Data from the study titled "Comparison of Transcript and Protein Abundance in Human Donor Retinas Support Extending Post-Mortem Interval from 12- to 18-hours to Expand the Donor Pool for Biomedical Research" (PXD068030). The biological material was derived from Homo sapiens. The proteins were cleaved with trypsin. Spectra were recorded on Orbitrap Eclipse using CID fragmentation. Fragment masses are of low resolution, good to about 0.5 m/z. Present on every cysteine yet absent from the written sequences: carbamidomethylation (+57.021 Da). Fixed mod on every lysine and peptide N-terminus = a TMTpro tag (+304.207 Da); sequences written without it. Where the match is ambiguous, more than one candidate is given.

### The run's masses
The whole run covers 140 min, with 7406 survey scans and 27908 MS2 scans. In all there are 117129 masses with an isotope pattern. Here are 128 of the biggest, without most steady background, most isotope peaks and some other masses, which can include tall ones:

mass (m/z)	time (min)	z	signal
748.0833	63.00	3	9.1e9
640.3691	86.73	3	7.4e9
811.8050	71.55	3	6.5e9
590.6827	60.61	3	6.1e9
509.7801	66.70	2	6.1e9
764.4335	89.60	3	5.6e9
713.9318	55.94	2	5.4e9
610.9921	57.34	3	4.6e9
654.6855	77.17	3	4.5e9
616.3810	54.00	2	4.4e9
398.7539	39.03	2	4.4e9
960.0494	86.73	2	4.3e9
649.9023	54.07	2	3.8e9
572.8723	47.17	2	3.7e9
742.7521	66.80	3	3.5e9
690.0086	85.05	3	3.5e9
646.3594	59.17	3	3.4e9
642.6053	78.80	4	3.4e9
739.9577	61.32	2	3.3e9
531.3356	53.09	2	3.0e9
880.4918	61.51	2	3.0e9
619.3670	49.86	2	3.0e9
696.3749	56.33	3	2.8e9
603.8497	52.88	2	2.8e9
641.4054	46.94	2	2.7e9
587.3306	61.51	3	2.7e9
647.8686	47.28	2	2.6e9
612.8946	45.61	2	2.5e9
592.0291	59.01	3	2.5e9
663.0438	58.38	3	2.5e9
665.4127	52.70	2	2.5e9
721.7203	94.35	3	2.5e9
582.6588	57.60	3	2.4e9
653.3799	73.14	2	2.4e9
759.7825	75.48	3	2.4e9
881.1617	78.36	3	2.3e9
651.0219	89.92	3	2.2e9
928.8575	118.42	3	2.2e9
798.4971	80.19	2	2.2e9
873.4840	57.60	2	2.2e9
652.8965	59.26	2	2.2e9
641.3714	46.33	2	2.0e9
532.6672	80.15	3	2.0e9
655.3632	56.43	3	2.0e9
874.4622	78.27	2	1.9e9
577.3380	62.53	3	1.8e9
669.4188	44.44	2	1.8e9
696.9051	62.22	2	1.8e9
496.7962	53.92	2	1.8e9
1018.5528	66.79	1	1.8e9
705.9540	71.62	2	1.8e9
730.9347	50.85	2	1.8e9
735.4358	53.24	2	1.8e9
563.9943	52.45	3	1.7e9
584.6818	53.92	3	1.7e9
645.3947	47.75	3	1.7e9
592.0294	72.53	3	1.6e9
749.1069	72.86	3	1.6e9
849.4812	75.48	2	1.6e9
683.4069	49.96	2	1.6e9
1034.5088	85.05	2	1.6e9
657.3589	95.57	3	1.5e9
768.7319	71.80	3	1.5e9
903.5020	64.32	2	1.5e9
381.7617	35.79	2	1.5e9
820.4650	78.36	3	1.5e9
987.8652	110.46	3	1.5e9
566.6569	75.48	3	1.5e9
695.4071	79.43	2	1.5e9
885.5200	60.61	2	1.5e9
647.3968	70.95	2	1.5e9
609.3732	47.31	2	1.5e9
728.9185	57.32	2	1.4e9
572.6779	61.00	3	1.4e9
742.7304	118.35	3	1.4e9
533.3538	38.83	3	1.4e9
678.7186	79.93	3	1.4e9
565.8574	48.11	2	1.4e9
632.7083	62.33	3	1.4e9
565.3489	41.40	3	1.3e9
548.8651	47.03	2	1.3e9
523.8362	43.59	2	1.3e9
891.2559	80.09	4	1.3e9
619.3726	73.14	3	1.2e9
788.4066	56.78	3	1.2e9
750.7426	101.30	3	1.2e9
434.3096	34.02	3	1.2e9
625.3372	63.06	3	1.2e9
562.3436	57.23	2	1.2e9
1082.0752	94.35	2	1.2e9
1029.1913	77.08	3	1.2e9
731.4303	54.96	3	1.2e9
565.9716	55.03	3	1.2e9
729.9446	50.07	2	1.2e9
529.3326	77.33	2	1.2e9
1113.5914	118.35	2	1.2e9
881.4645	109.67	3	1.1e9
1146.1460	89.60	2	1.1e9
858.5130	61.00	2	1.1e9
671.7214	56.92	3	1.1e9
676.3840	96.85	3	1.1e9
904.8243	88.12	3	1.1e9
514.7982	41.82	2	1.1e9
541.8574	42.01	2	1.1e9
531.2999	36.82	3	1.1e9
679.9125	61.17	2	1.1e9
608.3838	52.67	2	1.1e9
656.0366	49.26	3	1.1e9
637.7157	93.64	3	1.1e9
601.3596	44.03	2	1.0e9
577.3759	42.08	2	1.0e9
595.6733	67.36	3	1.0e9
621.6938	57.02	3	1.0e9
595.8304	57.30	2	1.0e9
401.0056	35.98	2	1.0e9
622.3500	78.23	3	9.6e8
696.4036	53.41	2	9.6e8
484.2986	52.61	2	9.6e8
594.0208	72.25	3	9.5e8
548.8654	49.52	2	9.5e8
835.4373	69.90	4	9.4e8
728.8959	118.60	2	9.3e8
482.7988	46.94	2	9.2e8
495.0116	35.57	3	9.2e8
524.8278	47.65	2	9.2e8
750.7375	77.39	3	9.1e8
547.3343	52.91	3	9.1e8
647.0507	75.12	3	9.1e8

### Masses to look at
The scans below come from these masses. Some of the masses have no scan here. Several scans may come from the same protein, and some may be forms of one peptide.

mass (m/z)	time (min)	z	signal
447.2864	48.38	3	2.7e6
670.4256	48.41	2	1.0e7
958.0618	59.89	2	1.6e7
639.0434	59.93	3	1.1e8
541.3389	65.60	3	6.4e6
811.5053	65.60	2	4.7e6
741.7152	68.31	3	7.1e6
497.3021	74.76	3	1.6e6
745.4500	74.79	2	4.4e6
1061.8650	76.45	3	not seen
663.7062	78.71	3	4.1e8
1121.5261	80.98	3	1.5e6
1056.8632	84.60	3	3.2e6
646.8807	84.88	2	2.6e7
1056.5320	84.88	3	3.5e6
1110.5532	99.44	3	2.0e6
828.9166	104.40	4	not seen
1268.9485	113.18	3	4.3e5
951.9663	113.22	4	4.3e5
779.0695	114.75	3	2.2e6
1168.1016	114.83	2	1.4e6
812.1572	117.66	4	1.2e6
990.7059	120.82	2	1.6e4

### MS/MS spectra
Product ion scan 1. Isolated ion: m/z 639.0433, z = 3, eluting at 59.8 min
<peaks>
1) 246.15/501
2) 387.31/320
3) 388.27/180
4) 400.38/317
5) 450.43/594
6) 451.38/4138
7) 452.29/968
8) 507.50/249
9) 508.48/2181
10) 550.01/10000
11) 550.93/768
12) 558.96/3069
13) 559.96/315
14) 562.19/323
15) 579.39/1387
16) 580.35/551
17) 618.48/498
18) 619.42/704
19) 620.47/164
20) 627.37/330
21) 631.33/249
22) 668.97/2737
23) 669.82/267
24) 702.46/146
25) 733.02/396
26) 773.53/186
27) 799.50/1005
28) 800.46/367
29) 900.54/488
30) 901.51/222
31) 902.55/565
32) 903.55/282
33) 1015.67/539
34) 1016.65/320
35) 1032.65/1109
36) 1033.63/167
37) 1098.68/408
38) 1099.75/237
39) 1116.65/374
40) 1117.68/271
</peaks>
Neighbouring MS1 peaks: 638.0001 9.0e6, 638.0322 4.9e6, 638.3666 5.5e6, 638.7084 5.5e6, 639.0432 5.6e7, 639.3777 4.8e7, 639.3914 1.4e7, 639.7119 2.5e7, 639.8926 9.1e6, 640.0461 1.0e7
Putative peptide: VAQVAEITYGQK, 0.99
From: Erlin-2 (ERLIN2, O94905)
Fragment matches: 451.38 (y1), 579.39 (y2), 799.50 (y4), 400.38 (y4²⁺), 900.54 (y5), 507.50 (y6²⁺), 702.46 (b4), 773.53 (b5), 902.55 (b6), 1015.67 (b7), 508.48 (b7²⁺), 1116.65 (b8), 558.96 (b8²⁺), 668.97 (b10²⁺), 733.02 (b11²⁺), 618.48 (y3-H2O), 619.42 (y3-NH3), 1098.68 (b8-H2O), 550.01 (b8-H2O²⁺), 452.29 (y1 M+1), 580.35 (y2 M+1), 620.47 (y3-NH3 M+1), 800.46 (y4 M+1), 901.51 (y5 M+1), 903.55 (b6 M+1), 1016.65 (b7 M+1), 1099.75 (b8-H2O M+1), 1117.68 (b8 M+1)

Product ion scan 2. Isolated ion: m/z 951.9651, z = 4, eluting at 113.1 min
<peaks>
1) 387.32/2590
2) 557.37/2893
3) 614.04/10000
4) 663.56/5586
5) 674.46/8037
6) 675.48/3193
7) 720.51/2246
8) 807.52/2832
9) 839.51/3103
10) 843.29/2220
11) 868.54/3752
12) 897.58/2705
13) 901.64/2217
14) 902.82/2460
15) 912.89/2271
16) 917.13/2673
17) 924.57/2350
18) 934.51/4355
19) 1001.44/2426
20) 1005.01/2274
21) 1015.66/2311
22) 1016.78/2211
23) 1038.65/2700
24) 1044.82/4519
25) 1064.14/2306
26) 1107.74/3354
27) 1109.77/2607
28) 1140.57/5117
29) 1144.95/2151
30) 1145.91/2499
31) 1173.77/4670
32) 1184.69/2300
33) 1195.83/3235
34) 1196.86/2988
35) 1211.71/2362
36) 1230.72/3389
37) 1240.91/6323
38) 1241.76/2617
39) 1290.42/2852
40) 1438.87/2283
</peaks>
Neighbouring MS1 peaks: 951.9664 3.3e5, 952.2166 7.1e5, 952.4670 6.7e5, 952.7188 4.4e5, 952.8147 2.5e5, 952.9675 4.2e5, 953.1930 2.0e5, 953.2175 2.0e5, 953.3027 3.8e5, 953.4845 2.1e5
Putative peptide: GFDPFMNLVIDECVEM[Oxidation]ATSGQQNNIGMVVIR, 0.85
From: Small nuclear ribonucleoprotein G (SNRPG, P62308)
Fragment matches: 387.32 (y3), 674.46 (y6), 901.64 (y8), 1015.66 (y9), 1240.91 (y22²⁺), 1290.42 (y23²⁺), 868.54 (b5), 557.37 (b7²⁺), 614.04 (b8²⁺), 663.56 (b9²⁺), 1438.87 (b10), 1109.77 (b16²⁺), 1144.95 (b17²⁺), 1195.83 (b18²⁺), 675.48 (y6 M+1)

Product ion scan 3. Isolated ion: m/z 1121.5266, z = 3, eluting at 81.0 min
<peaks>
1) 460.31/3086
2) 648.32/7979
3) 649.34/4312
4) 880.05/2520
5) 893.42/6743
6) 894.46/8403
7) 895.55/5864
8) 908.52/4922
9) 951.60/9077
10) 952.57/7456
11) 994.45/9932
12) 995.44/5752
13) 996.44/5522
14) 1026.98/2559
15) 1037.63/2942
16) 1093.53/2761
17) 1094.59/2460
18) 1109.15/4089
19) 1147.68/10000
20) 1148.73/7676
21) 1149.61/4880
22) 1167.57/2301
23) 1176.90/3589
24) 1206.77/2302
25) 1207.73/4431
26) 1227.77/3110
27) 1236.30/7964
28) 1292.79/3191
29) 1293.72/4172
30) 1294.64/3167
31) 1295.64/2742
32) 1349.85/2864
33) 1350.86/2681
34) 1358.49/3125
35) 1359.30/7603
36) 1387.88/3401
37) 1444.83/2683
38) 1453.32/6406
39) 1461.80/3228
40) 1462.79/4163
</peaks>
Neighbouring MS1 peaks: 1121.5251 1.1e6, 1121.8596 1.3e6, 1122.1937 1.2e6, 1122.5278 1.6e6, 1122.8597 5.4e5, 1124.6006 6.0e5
Putative peptide: IGSSNMGPVGSGISGGMGSMNSVTGGMGMGLDR, 0.90
From: Myelin expression factor 2 (MYEF2, Q9P2K5)
Fragment matches: 460.31 (y4), 648.32 (y6), 893.42 (y9), 994.45 (y10), 1093.53 (y11), 1294.64 (y13), 1206.77 (y26²⁺), 1444.83 (y31²⁺), 894.46 (b6), 1147.68 (b9), 1461.80 (b13), 1292.79 (b26²⁺), 1358.49 (b27²⁺), 951.60 (y20²⁺ or b7), 895.55 (b6 M+1), 995.44 (y10 M+1), 1148.73 (b9 M+1), 1295.64 (y13 M+1)

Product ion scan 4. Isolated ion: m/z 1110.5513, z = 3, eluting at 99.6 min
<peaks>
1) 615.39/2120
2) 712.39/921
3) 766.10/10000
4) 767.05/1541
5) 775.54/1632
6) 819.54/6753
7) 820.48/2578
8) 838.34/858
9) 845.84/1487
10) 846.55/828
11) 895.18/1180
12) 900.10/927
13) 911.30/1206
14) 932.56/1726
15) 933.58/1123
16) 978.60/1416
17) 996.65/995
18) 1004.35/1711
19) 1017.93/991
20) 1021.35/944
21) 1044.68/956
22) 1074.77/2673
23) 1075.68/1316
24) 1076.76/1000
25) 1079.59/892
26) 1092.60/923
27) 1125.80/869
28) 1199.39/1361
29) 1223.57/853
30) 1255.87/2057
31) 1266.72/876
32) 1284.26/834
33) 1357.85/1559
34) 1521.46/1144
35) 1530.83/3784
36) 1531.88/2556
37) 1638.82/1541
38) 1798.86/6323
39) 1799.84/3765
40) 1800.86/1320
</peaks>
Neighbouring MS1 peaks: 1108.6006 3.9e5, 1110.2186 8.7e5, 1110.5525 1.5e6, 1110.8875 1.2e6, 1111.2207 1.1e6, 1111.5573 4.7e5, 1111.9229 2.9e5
Putative peptide: IIMIGDGATDM[Oxidation]EACPPADAFIGFGGNVIR isolated at M+1, 0.90
From: Phosphoserine phosphatase (PSPH, P78330)
Fragment matches: 615.39 (y6), 819.54 (y8), 932.56 (y9), 1079.59 (y10), 1530.83 (y15), 766.10 (y15²⁺), 845.84 (y16²⁺), 775.54 (b4), 1638.82 (b13), 1798.86 (b14), 900.10 (b14²⁺), 1125.80 (b19²⁺), 1199.39 (b20²⁺), 1255.87 (b21²⁺), 1284.26 (b22²⁺), 1357.85 (b23²⁺), 1521.46 (b27²⁺), 820.48 (y8 M+1), 933.58 (y9 M+1), 1531.88 (y15 M+1), 1799.84 (b14 M+1)

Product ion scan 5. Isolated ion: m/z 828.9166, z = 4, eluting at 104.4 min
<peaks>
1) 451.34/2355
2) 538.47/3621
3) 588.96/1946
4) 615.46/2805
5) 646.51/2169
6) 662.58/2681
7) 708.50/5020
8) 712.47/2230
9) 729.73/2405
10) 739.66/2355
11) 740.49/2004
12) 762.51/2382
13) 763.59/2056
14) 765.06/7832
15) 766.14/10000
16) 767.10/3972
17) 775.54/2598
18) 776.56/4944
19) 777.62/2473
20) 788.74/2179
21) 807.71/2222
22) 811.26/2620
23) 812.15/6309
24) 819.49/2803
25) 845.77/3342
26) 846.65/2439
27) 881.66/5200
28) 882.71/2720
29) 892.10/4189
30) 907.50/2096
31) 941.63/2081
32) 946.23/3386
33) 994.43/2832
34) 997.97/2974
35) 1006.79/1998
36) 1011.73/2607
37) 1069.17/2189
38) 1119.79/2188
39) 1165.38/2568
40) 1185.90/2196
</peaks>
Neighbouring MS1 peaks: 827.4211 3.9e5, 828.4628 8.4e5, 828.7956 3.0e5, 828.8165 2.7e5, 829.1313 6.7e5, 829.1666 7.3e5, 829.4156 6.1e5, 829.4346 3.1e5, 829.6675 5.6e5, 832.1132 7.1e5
Putative peptide: IIMIGDGATDMEACPPADAFIGFGGNVIR, 0.90
From: Phosphoserine phosphatase (PSPH, P78330)
Fragment matches: 615.46 (y6), 762.51 (y7), 819.49 (y8), 766.14 (y15²⁺), 845.77 (y16²⁺), 881.66 (y17²⁺), 946.23 (y18²⁺), 1011.73 (y19²⁺), 1069.17 (y20²⁺), 1119.79 (y21²⁺), 662.58 (b3), 775.54 (b4), 538.47 (b8²⁺), 776.56 (b12²⁺), 812.15 (b13²⁺), 892.10 (b14²⁺)

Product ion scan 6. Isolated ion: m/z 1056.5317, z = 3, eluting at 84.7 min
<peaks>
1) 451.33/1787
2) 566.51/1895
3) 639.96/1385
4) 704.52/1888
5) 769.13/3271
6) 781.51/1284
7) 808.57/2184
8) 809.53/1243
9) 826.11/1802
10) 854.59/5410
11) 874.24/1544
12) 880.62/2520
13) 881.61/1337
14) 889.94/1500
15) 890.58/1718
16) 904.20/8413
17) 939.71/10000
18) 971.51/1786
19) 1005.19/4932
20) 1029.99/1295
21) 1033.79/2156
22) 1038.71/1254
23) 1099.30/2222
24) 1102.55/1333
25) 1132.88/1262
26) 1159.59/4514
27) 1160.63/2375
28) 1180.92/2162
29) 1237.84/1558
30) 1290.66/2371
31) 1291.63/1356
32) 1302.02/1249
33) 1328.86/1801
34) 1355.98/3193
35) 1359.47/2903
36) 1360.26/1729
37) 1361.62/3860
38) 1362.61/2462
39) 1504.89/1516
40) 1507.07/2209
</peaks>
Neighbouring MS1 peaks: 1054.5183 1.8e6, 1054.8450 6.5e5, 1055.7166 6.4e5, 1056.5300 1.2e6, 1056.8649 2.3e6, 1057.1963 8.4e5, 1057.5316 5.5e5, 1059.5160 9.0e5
Putative peptide: VTYLVHNFEEGGGVAMGMYNQDK, 0.99
From: Isocitrate dehydrogenase [NADP] cytoplasmic (IDH1, O75874)
Fragment matches: 451.33 (y1), 808.57 (y4), 971.51 (y5), 1102.55 (y6), 1159.59 (y7), 1290.66 (y8), 1361.62 (y9), 781.51 (b4), 880.62 (b5), 639.96 (b8²⁺), 704.52 (b9²⁺), 769.13 (b10²⁺), 826.11 (b12²⁺), 854.59 (b13²⁺), 904.20 (b14²⁺), 939.71 (b15²⁺), 1005.19 (b16²⁺), 1033.79 (b17²⁺), 1099.30 (b18²⁺), 1180.92 (b19²⁺), 1237.84 (b20²⁺), 1302.02 (b21²⁺), 1359.47 (b22²⁺), 566.51 (b7²⁺ or y2), 809.53 (y4 M+1), 881.61 (b5 M+1), 1160.63 (y7 M+1), 1291.63 (y8 M+1), 1362.61 (y9 M+1)

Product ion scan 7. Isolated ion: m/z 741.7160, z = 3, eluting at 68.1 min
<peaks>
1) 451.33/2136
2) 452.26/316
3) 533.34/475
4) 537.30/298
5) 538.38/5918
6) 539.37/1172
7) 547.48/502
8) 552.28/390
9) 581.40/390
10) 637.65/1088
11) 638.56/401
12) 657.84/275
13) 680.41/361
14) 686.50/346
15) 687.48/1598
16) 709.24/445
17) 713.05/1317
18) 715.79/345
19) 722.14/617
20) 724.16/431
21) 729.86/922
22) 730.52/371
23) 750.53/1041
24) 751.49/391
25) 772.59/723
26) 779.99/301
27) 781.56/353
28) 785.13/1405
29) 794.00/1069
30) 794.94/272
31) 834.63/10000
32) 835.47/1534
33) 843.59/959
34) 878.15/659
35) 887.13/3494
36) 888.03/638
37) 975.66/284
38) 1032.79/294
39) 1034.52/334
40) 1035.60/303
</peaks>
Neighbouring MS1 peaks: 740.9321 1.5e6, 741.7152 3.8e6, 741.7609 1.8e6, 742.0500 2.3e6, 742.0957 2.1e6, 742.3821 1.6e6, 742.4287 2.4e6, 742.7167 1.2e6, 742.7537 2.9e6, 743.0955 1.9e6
Putative peptide: DIPNM[Oxidation]FMDSAGSVSK, 0.55; else DIPNMFM[Oxidation]DSAGSVSK, 0.35
Too few site-determining ions to place the modification firmly.
From: Erlin-2 (ERLIN2, O94905)
Fragment matches, assuming the first: 451.33 (y1), 538.38 (y2), 781.56 (y5), 533.34 (b2), 686.50 (b9²⁺), 750.53 (b11²⁺), 794.00 (b12²⁺), 843.59 (b13²⁺), 887.13 (b14²⁺), 713.05 (b10-H2O²⁺), 785.13 (b12-H2O²⁺), 834.63 (b13-H2O²⁺), 452.26 (y1 M+1), 539.37 (y2 M+1)

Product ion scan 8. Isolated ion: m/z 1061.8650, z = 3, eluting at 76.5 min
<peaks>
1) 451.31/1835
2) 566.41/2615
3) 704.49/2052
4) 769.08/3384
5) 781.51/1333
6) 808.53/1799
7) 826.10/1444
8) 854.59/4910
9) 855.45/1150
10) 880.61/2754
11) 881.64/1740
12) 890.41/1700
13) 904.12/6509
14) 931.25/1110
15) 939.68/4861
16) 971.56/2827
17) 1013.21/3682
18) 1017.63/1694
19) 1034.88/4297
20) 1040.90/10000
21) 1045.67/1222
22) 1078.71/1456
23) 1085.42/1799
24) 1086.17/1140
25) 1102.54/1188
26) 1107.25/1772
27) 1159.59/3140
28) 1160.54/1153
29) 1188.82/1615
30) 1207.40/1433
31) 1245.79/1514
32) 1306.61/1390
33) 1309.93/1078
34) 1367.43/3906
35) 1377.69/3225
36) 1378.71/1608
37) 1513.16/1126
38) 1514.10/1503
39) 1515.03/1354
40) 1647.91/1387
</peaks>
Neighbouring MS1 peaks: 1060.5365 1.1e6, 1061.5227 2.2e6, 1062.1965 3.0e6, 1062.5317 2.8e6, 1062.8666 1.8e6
Relative to scan 6, this peptide measures about 16.00 Da heavier. The peaks in common include that scan's b13²⁺, b14²⁺, b15²⁺, y1, y4, y5, y6 and y7. Shifted by that mass, divided by the ion's charge: that scan's b16²⁺ to 1013.21, b18²⁺ to 1107.25, b19²⁺ to 1188.82, b20²⁺ to 1245.79, b21²⁺ to 1309.93.
Putative peptide: VTYLVHNFEEGGGVAM[Oxidation]GMYNQDK, 0.98
From: Isocitrate dehydrogenase [NADP] cytoplasmic (IDH1, O75874)
Fragment matches: 451.31 (y1), 566.41 (y2), 808.53 (y4), 971.56 (y5), 1102.54 (y6), 1159.59 (y7), 1306.61 (y8), 1377.69 (y9), 1647.91 (y13), 781.51 (b4), 880.61 (b5), 1017.63 (b6), 704.49 (b9²⁺), 826.10 (b12²⁺), 854.59 (b13²⁺), 904.12 (b14²⁺), 939.68 (b15²⁺), 1013.21 (b16²⁺), 1107.25 (b18²⁺), 1188.82 (b19²⁺), 1245.79 (b20²⁺), 1309.93 (b21²⁺), 1367.43 (b22²⁺), 769.08 (b10²⁺ or y18³⁺), 881.64 (b5 M+1), 1160.54 (y7 M+1), 1378.71 (y9 M+1)

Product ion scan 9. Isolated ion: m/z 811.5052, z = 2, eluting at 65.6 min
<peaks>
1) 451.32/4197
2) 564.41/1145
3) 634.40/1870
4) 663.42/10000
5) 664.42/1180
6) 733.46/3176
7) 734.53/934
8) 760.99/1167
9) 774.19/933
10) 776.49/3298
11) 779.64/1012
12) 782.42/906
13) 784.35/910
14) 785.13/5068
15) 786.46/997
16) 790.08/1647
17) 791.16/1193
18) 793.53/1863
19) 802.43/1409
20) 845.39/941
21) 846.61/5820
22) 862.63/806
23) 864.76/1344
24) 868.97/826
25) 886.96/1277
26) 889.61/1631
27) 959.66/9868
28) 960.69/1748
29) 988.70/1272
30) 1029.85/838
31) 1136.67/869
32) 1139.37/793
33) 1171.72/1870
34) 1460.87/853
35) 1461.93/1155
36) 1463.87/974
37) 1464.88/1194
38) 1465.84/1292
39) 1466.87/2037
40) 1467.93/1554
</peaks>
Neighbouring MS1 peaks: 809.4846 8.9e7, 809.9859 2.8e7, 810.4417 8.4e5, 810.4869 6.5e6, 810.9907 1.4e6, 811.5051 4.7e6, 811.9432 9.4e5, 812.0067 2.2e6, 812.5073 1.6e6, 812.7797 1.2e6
Putative peptide: TVEVLLPDK, 0.99
From: SEC14-like protein 2 (SEC14L2, O76054) (or a close relative)
Fragment matches: 451.32 (y1), 663.42 (y3), 776.49 (y4), 889.61 (y5), 988.70 (y6), 634.40 (b3), 733.46 (b4), 846.61 (b5), 959.66 (b6), 1171.72 (b8), 802.43 (precursor-H2O²⁺), 664.42 (y3 M+1), 734.53 (b4 M+1), 960.69 (b6 M+1)

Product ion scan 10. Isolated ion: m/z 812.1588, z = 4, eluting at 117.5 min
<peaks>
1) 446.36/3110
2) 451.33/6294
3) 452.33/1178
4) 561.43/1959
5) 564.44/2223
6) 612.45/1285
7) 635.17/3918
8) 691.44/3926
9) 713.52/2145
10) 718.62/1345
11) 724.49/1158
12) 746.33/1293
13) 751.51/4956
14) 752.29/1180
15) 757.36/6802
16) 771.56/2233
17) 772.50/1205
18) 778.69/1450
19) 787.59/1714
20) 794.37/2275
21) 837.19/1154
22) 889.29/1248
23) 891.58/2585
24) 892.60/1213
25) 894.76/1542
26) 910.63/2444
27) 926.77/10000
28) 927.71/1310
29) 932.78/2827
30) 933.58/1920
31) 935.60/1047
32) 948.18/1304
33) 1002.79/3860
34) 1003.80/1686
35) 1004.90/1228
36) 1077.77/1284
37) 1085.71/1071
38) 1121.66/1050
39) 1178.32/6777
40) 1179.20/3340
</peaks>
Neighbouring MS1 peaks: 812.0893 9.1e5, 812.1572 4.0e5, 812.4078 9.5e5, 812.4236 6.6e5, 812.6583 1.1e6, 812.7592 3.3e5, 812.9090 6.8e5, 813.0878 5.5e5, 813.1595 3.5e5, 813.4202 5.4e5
Putative peptide: PAVEAYGEFLCMFEENYPETLK, 0.90
From: SEC14-like protein 2 (SEC14L2, O76054)
Fragment matches: 451.33 (y1), 564.44 (y2), 794.37 (y4), 891.58 (y5), 446.36 (y5²⁺), 787.59 (y10²⁺), 935.60 (b6), 1121.66 (b8), 691.44 (b10²⁺), 771.56 (b11²⁺), 837.19 (b12²⁺), 910.63 (b13²⁺), 1178.32 (b17²⁺), 452.33 (y1 M+1), 892.60 (y5 M+1)

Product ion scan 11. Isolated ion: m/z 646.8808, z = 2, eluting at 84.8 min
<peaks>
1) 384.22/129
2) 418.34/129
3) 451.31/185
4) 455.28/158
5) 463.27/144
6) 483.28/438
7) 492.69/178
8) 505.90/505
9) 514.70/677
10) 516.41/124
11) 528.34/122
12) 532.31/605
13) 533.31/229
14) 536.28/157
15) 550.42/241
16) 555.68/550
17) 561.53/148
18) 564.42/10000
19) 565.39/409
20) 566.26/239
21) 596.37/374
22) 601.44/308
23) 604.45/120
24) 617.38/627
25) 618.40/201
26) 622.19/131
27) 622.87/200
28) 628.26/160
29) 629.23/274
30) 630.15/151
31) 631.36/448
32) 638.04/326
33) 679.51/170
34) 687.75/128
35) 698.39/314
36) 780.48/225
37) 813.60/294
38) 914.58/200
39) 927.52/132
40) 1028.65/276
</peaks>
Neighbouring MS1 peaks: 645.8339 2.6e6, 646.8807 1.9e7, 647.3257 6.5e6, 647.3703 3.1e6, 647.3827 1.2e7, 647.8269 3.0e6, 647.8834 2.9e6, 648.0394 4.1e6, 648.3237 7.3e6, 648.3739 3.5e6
Putative peptide: LNIPATNVF, 0.99
From: Phosphoserine phosphatase (PSPH, P78330)
Fragment matches: 532.31 (b2), 813.60 (b5), 1028.65 (b7), 631.36 (y6-NH3), 617.38 (a3), 638.04 (precursor-H2O²⁺)

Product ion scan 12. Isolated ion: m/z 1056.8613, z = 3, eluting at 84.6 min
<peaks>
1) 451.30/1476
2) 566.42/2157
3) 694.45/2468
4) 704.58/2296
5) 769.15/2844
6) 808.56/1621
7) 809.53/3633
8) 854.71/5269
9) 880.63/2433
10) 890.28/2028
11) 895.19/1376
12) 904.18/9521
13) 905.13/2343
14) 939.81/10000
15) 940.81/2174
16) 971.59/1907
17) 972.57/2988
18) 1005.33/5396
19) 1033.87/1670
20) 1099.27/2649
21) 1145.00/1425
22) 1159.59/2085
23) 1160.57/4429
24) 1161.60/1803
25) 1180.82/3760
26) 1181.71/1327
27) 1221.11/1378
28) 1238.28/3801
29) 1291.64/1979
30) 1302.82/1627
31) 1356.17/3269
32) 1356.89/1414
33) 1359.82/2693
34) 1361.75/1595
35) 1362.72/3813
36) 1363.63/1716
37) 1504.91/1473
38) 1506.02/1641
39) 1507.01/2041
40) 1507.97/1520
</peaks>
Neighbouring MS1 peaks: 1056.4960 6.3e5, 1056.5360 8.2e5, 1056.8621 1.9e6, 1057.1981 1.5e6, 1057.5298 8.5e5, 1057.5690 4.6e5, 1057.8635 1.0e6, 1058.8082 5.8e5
Against scan 6, this peptide measures about 0.99 Da heavier. Shared peaks include scan 6's b15²⁺, b16²⁺, b17²⁺, b18²⁺, b19²⁺, b20²⁺, b22²⁺ and y1.
Putative peptide: VTYLVHNFEEGGGVAMGMYN[Deamidated]QDK, 0.90
From: Isocitrate dehydrogenase [NADP] cytoplasmic (IDH1, O75874)
Fragment matches: 451.30 (y1), 566.42 (y2), 694.45 (y3), 809.53 (y4), 972.57 (y5), 1160.57 (y7), 1291.64 (y8), 1362.72 (y9), 1145.00 (y18²⁺), 880.63 (b5), 704.58 (b9²⁺), 769.15 (b10²⁺), 854.71 (b13²⁺), 904.18 (b14²⁺), 939.81 (b15²⁺), 1005.33 (b16²⁺), 1033.87 (b17²⁺), 1099.27 (b18²⁺), 1180.82 (b19²⁺), 1238.28 (b20²⁺), 1359.82 (b22²⁺), 895.19 (b14-H2O²⁺), 1161.60 (y7 M+1), 1363.63 (y9 M+1)

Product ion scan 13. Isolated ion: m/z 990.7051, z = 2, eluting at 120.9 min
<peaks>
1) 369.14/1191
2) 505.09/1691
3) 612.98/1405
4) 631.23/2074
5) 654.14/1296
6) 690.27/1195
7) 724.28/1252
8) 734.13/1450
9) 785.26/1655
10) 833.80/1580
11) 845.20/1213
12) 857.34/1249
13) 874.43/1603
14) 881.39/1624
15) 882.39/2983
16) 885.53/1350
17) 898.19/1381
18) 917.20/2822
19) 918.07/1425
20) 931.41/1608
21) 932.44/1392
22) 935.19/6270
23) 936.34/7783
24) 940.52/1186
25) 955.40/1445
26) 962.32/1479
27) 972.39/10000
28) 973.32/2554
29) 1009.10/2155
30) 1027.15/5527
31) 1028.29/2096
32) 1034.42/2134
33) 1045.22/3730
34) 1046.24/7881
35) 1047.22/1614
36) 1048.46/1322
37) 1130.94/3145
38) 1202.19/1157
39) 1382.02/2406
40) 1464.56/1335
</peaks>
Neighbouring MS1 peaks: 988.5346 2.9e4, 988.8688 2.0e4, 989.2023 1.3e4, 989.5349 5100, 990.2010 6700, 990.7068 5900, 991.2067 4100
Putative peptide: not identified

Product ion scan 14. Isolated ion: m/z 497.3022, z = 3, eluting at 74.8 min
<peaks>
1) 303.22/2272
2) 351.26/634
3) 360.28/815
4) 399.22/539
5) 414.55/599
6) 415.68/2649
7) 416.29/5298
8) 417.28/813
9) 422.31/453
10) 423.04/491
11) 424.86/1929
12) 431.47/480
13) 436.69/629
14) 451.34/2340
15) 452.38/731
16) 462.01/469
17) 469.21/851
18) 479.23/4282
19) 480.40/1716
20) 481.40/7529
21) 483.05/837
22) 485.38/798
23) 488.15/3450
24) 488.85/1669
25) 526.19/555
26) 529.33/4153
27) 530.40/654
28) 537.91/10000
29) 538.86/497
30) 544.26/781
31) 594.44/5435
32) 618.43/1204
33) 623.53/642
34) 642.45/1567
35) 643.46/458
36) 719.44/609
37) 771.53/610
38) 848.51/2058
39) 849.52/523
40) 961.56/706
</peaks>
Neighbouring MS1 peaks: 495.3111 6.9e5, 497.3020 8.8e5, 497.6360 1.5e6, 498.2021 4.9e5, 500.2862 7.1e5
Putative peptide: AEITELILQR, 0.99
From: Transmembrane protein with metallophosphoesterase domain (TMPPE, Q6ZT21)
Fragment matches: 303.22 (y2), 416.29 (y3), 529.33 (y4), 642.45 (y5), 771.53 (y6), 436.69 (y7²⁺), 618.43 (b3), 719.44 (b4), 360.28 (b4²⁺), 848.51 (b5), 424.86 (b5²⁺), 961.56 (b6), 481.40 (b6²⁺), 537.91 (b7²⁺), 594.44 (b8²⁺), 399.22 (y3-NH3), 415.68 (b5-H2O²⁺), 417.28 (y3 M+1), 530.40 (y4 M+1), 643.46 (y5 M+1), 849.52 (b5 M+1)

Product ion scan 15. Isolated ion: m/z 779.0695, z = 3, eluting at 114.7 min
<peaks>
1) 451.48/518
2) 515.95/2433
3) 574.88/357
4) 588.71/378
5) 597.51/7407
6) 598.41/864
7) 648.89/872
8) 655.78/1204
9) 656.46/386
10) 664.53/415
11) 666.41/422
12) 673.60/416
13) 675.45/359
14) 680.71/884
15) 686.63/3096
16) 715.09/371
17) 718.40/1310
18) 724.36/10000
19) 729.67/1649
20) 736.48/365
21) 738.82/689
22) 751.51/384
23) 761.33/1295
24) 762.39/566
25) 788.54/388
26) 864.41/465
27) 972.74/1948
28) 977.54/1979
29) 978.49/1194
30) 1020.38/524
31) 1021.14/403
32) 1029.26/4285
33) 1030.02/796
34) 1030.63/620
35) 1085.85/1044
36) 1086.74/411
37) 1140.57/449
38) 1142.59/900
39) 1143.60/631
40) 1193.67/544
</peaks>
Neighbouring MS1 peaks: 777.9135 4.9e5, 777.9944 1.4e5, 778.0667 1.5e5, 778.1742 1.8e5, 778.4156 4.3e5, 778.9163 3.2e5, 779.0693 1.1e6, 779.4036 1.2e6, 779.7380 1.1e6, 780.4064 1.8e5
Putative peptide: LEQLNQYPDFNNYLIF, 0.90
From: Transportin-1 (TNPO1, Q92973)
Fragment matches: 1142.59 (y9), 675.45 (b3), 788.54 (b4), 1030.63 (b6), 515.95 (b6²⁺), 1193.67 (b7), 597.51 (b7²⁺), 972.74 (b13²⁺), 1029.26 (b14²⁺), 1085.85 (b15²⁺), 1143.60 (y9 M+1)

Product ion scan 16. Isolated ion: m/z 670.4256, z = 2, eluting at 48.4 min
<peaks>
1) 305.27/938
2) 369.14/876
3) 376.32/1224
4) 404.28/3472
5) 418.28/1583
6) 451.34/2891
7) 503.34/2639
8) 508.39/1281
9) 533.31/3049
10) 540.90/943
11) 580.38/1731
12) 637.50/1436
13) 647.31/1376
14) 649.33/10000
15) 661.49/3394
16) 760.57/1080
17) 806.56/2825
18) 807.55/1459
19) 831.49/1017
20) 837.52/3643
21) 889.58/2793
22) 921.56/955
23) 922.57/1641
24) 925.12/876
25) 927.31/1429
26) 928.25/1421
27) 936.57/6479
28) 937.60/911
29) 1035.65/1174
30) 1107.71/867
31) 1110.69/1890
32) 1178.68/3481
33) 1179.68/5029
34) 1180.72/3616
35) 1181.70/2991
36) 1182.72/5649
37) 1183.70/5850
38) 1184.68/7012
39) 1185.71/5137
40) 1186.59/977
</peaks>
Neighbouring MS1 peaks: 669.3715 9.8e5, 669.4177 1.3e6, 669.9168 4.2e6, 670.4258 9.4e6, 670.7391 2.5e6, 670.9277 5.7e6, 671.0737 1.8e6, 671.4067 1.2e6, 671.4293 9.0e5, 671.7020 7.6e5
Putative peptide: VVGSLEK, 0.99
From: Transmembrane protein with metallophosphoesterase domain (TMPPE, Q6ZT21)
Fragment matches: 451.34 (y1), 580.38 (y2), 837.52 (y5), 936.57 (y6), 404.28 (b1), 503.34 (b2), 647.31 (b4), 760.57 (b5), 889.58 (b6), 376.32 (a1), 661.49 (precursor-H2O²⁺), 937.60 (y6 M+1)

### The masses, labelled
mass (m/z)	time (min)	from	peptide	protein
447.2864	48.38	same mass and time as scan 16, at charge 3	VVGSLEK	TMPPE
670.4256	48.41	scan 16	VVGSLEK	TMPPE
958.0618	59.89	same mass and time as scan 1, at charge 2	VAQVAEITYGQK	ERLIN2
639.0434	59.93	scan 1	VAQVAEITYGQK	ERLIN2
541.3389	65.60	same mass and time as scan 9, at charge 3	TVEVLLPDK	SEC14L2 (or a close relative)
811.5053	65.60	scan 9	TVEVLLPDK	SEC14L2 (or a close relative)
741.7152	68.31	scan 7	DIPNM[Oxidation]FMDSAGSVSK (site uncertain)	ERLIN2
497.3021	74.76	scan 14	AEITELILQR	TMPPE
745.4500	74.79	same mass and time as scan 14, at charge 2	AEITELILQR	TMPPE
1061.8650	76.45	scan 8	VTYLVHNFEEGGGVAM[Oxidation]GMYNQDK	IDH1
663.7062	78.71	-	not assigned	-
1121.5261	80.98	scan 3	IGSSNMGPVGSGISGGMGSMNSVTGGMGMGLDR	MYEF2
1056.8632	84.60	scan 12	VTYLVHNFEEGGGVAMGMYN[Deamidated]QDK	IDH1
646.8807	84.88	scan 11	LNIPATNVF	PSPH
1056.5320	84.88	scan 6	VTYLVHNFEEGGGVAMGMYNQDK	IDH1
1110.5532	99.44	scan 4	IIMIGDGATDM[Oxidation]EACPPADAFIGFGGNVIR isolated at M+1	PSPH
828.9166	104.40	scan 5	IIMIGDGATDMEACPPADAFIGFGGNVIR	PSPH
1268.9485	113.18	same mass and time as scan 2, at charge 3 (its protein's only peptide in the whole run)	GFDPFMNLVIDECVEM[Oxidation]ATSGQQNNIGMVVIR	SNRPG (rests on one peptide)
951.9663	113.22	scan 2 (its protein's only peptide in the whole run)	GFDPFMNLVIDECVEM[Oxidation]ATSGQQNNIGMVVIR	SNRPG (rests on one peptide)
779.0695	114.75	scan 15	LEQLNQYPDFNNYLIF	TNPO1
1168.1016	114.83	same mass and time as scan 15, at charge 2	LEQLNQYPDFNNYLIF	TNPO1
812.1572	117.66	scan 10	PAVEAYGEFLCMFEENYPETLK	SEC14L2
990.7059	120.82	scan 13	not assigned	-

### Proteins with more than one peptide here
- Scans 1 and 7: 2 peptides of Erlin-2 (ERLIN2, O94905). These scans cover residues 221-232 and 300-314 of its 339 residues.
- Scans 4, 5 and 11: 2 peptides of Phosphoserine phosphatase (PSPH, P78330). These scans cover residues 123-131 and 174-202 of its 225 residues.
- Scans 9 and 10: 2 peptides of SEC14-like protein 2 (SEC14L2, O76054). These scans cover residues 166-187 and 380-388 of its 403 residues. 1 of the peptides could also come from a close relative.
- Scans 14 and 16: 2 peptides of Transmembrane protein with metallophosphoesterase domain (TMPPE, Q6ZT21). These scans cover residues 152-158 and 442-451 of its 453 residues.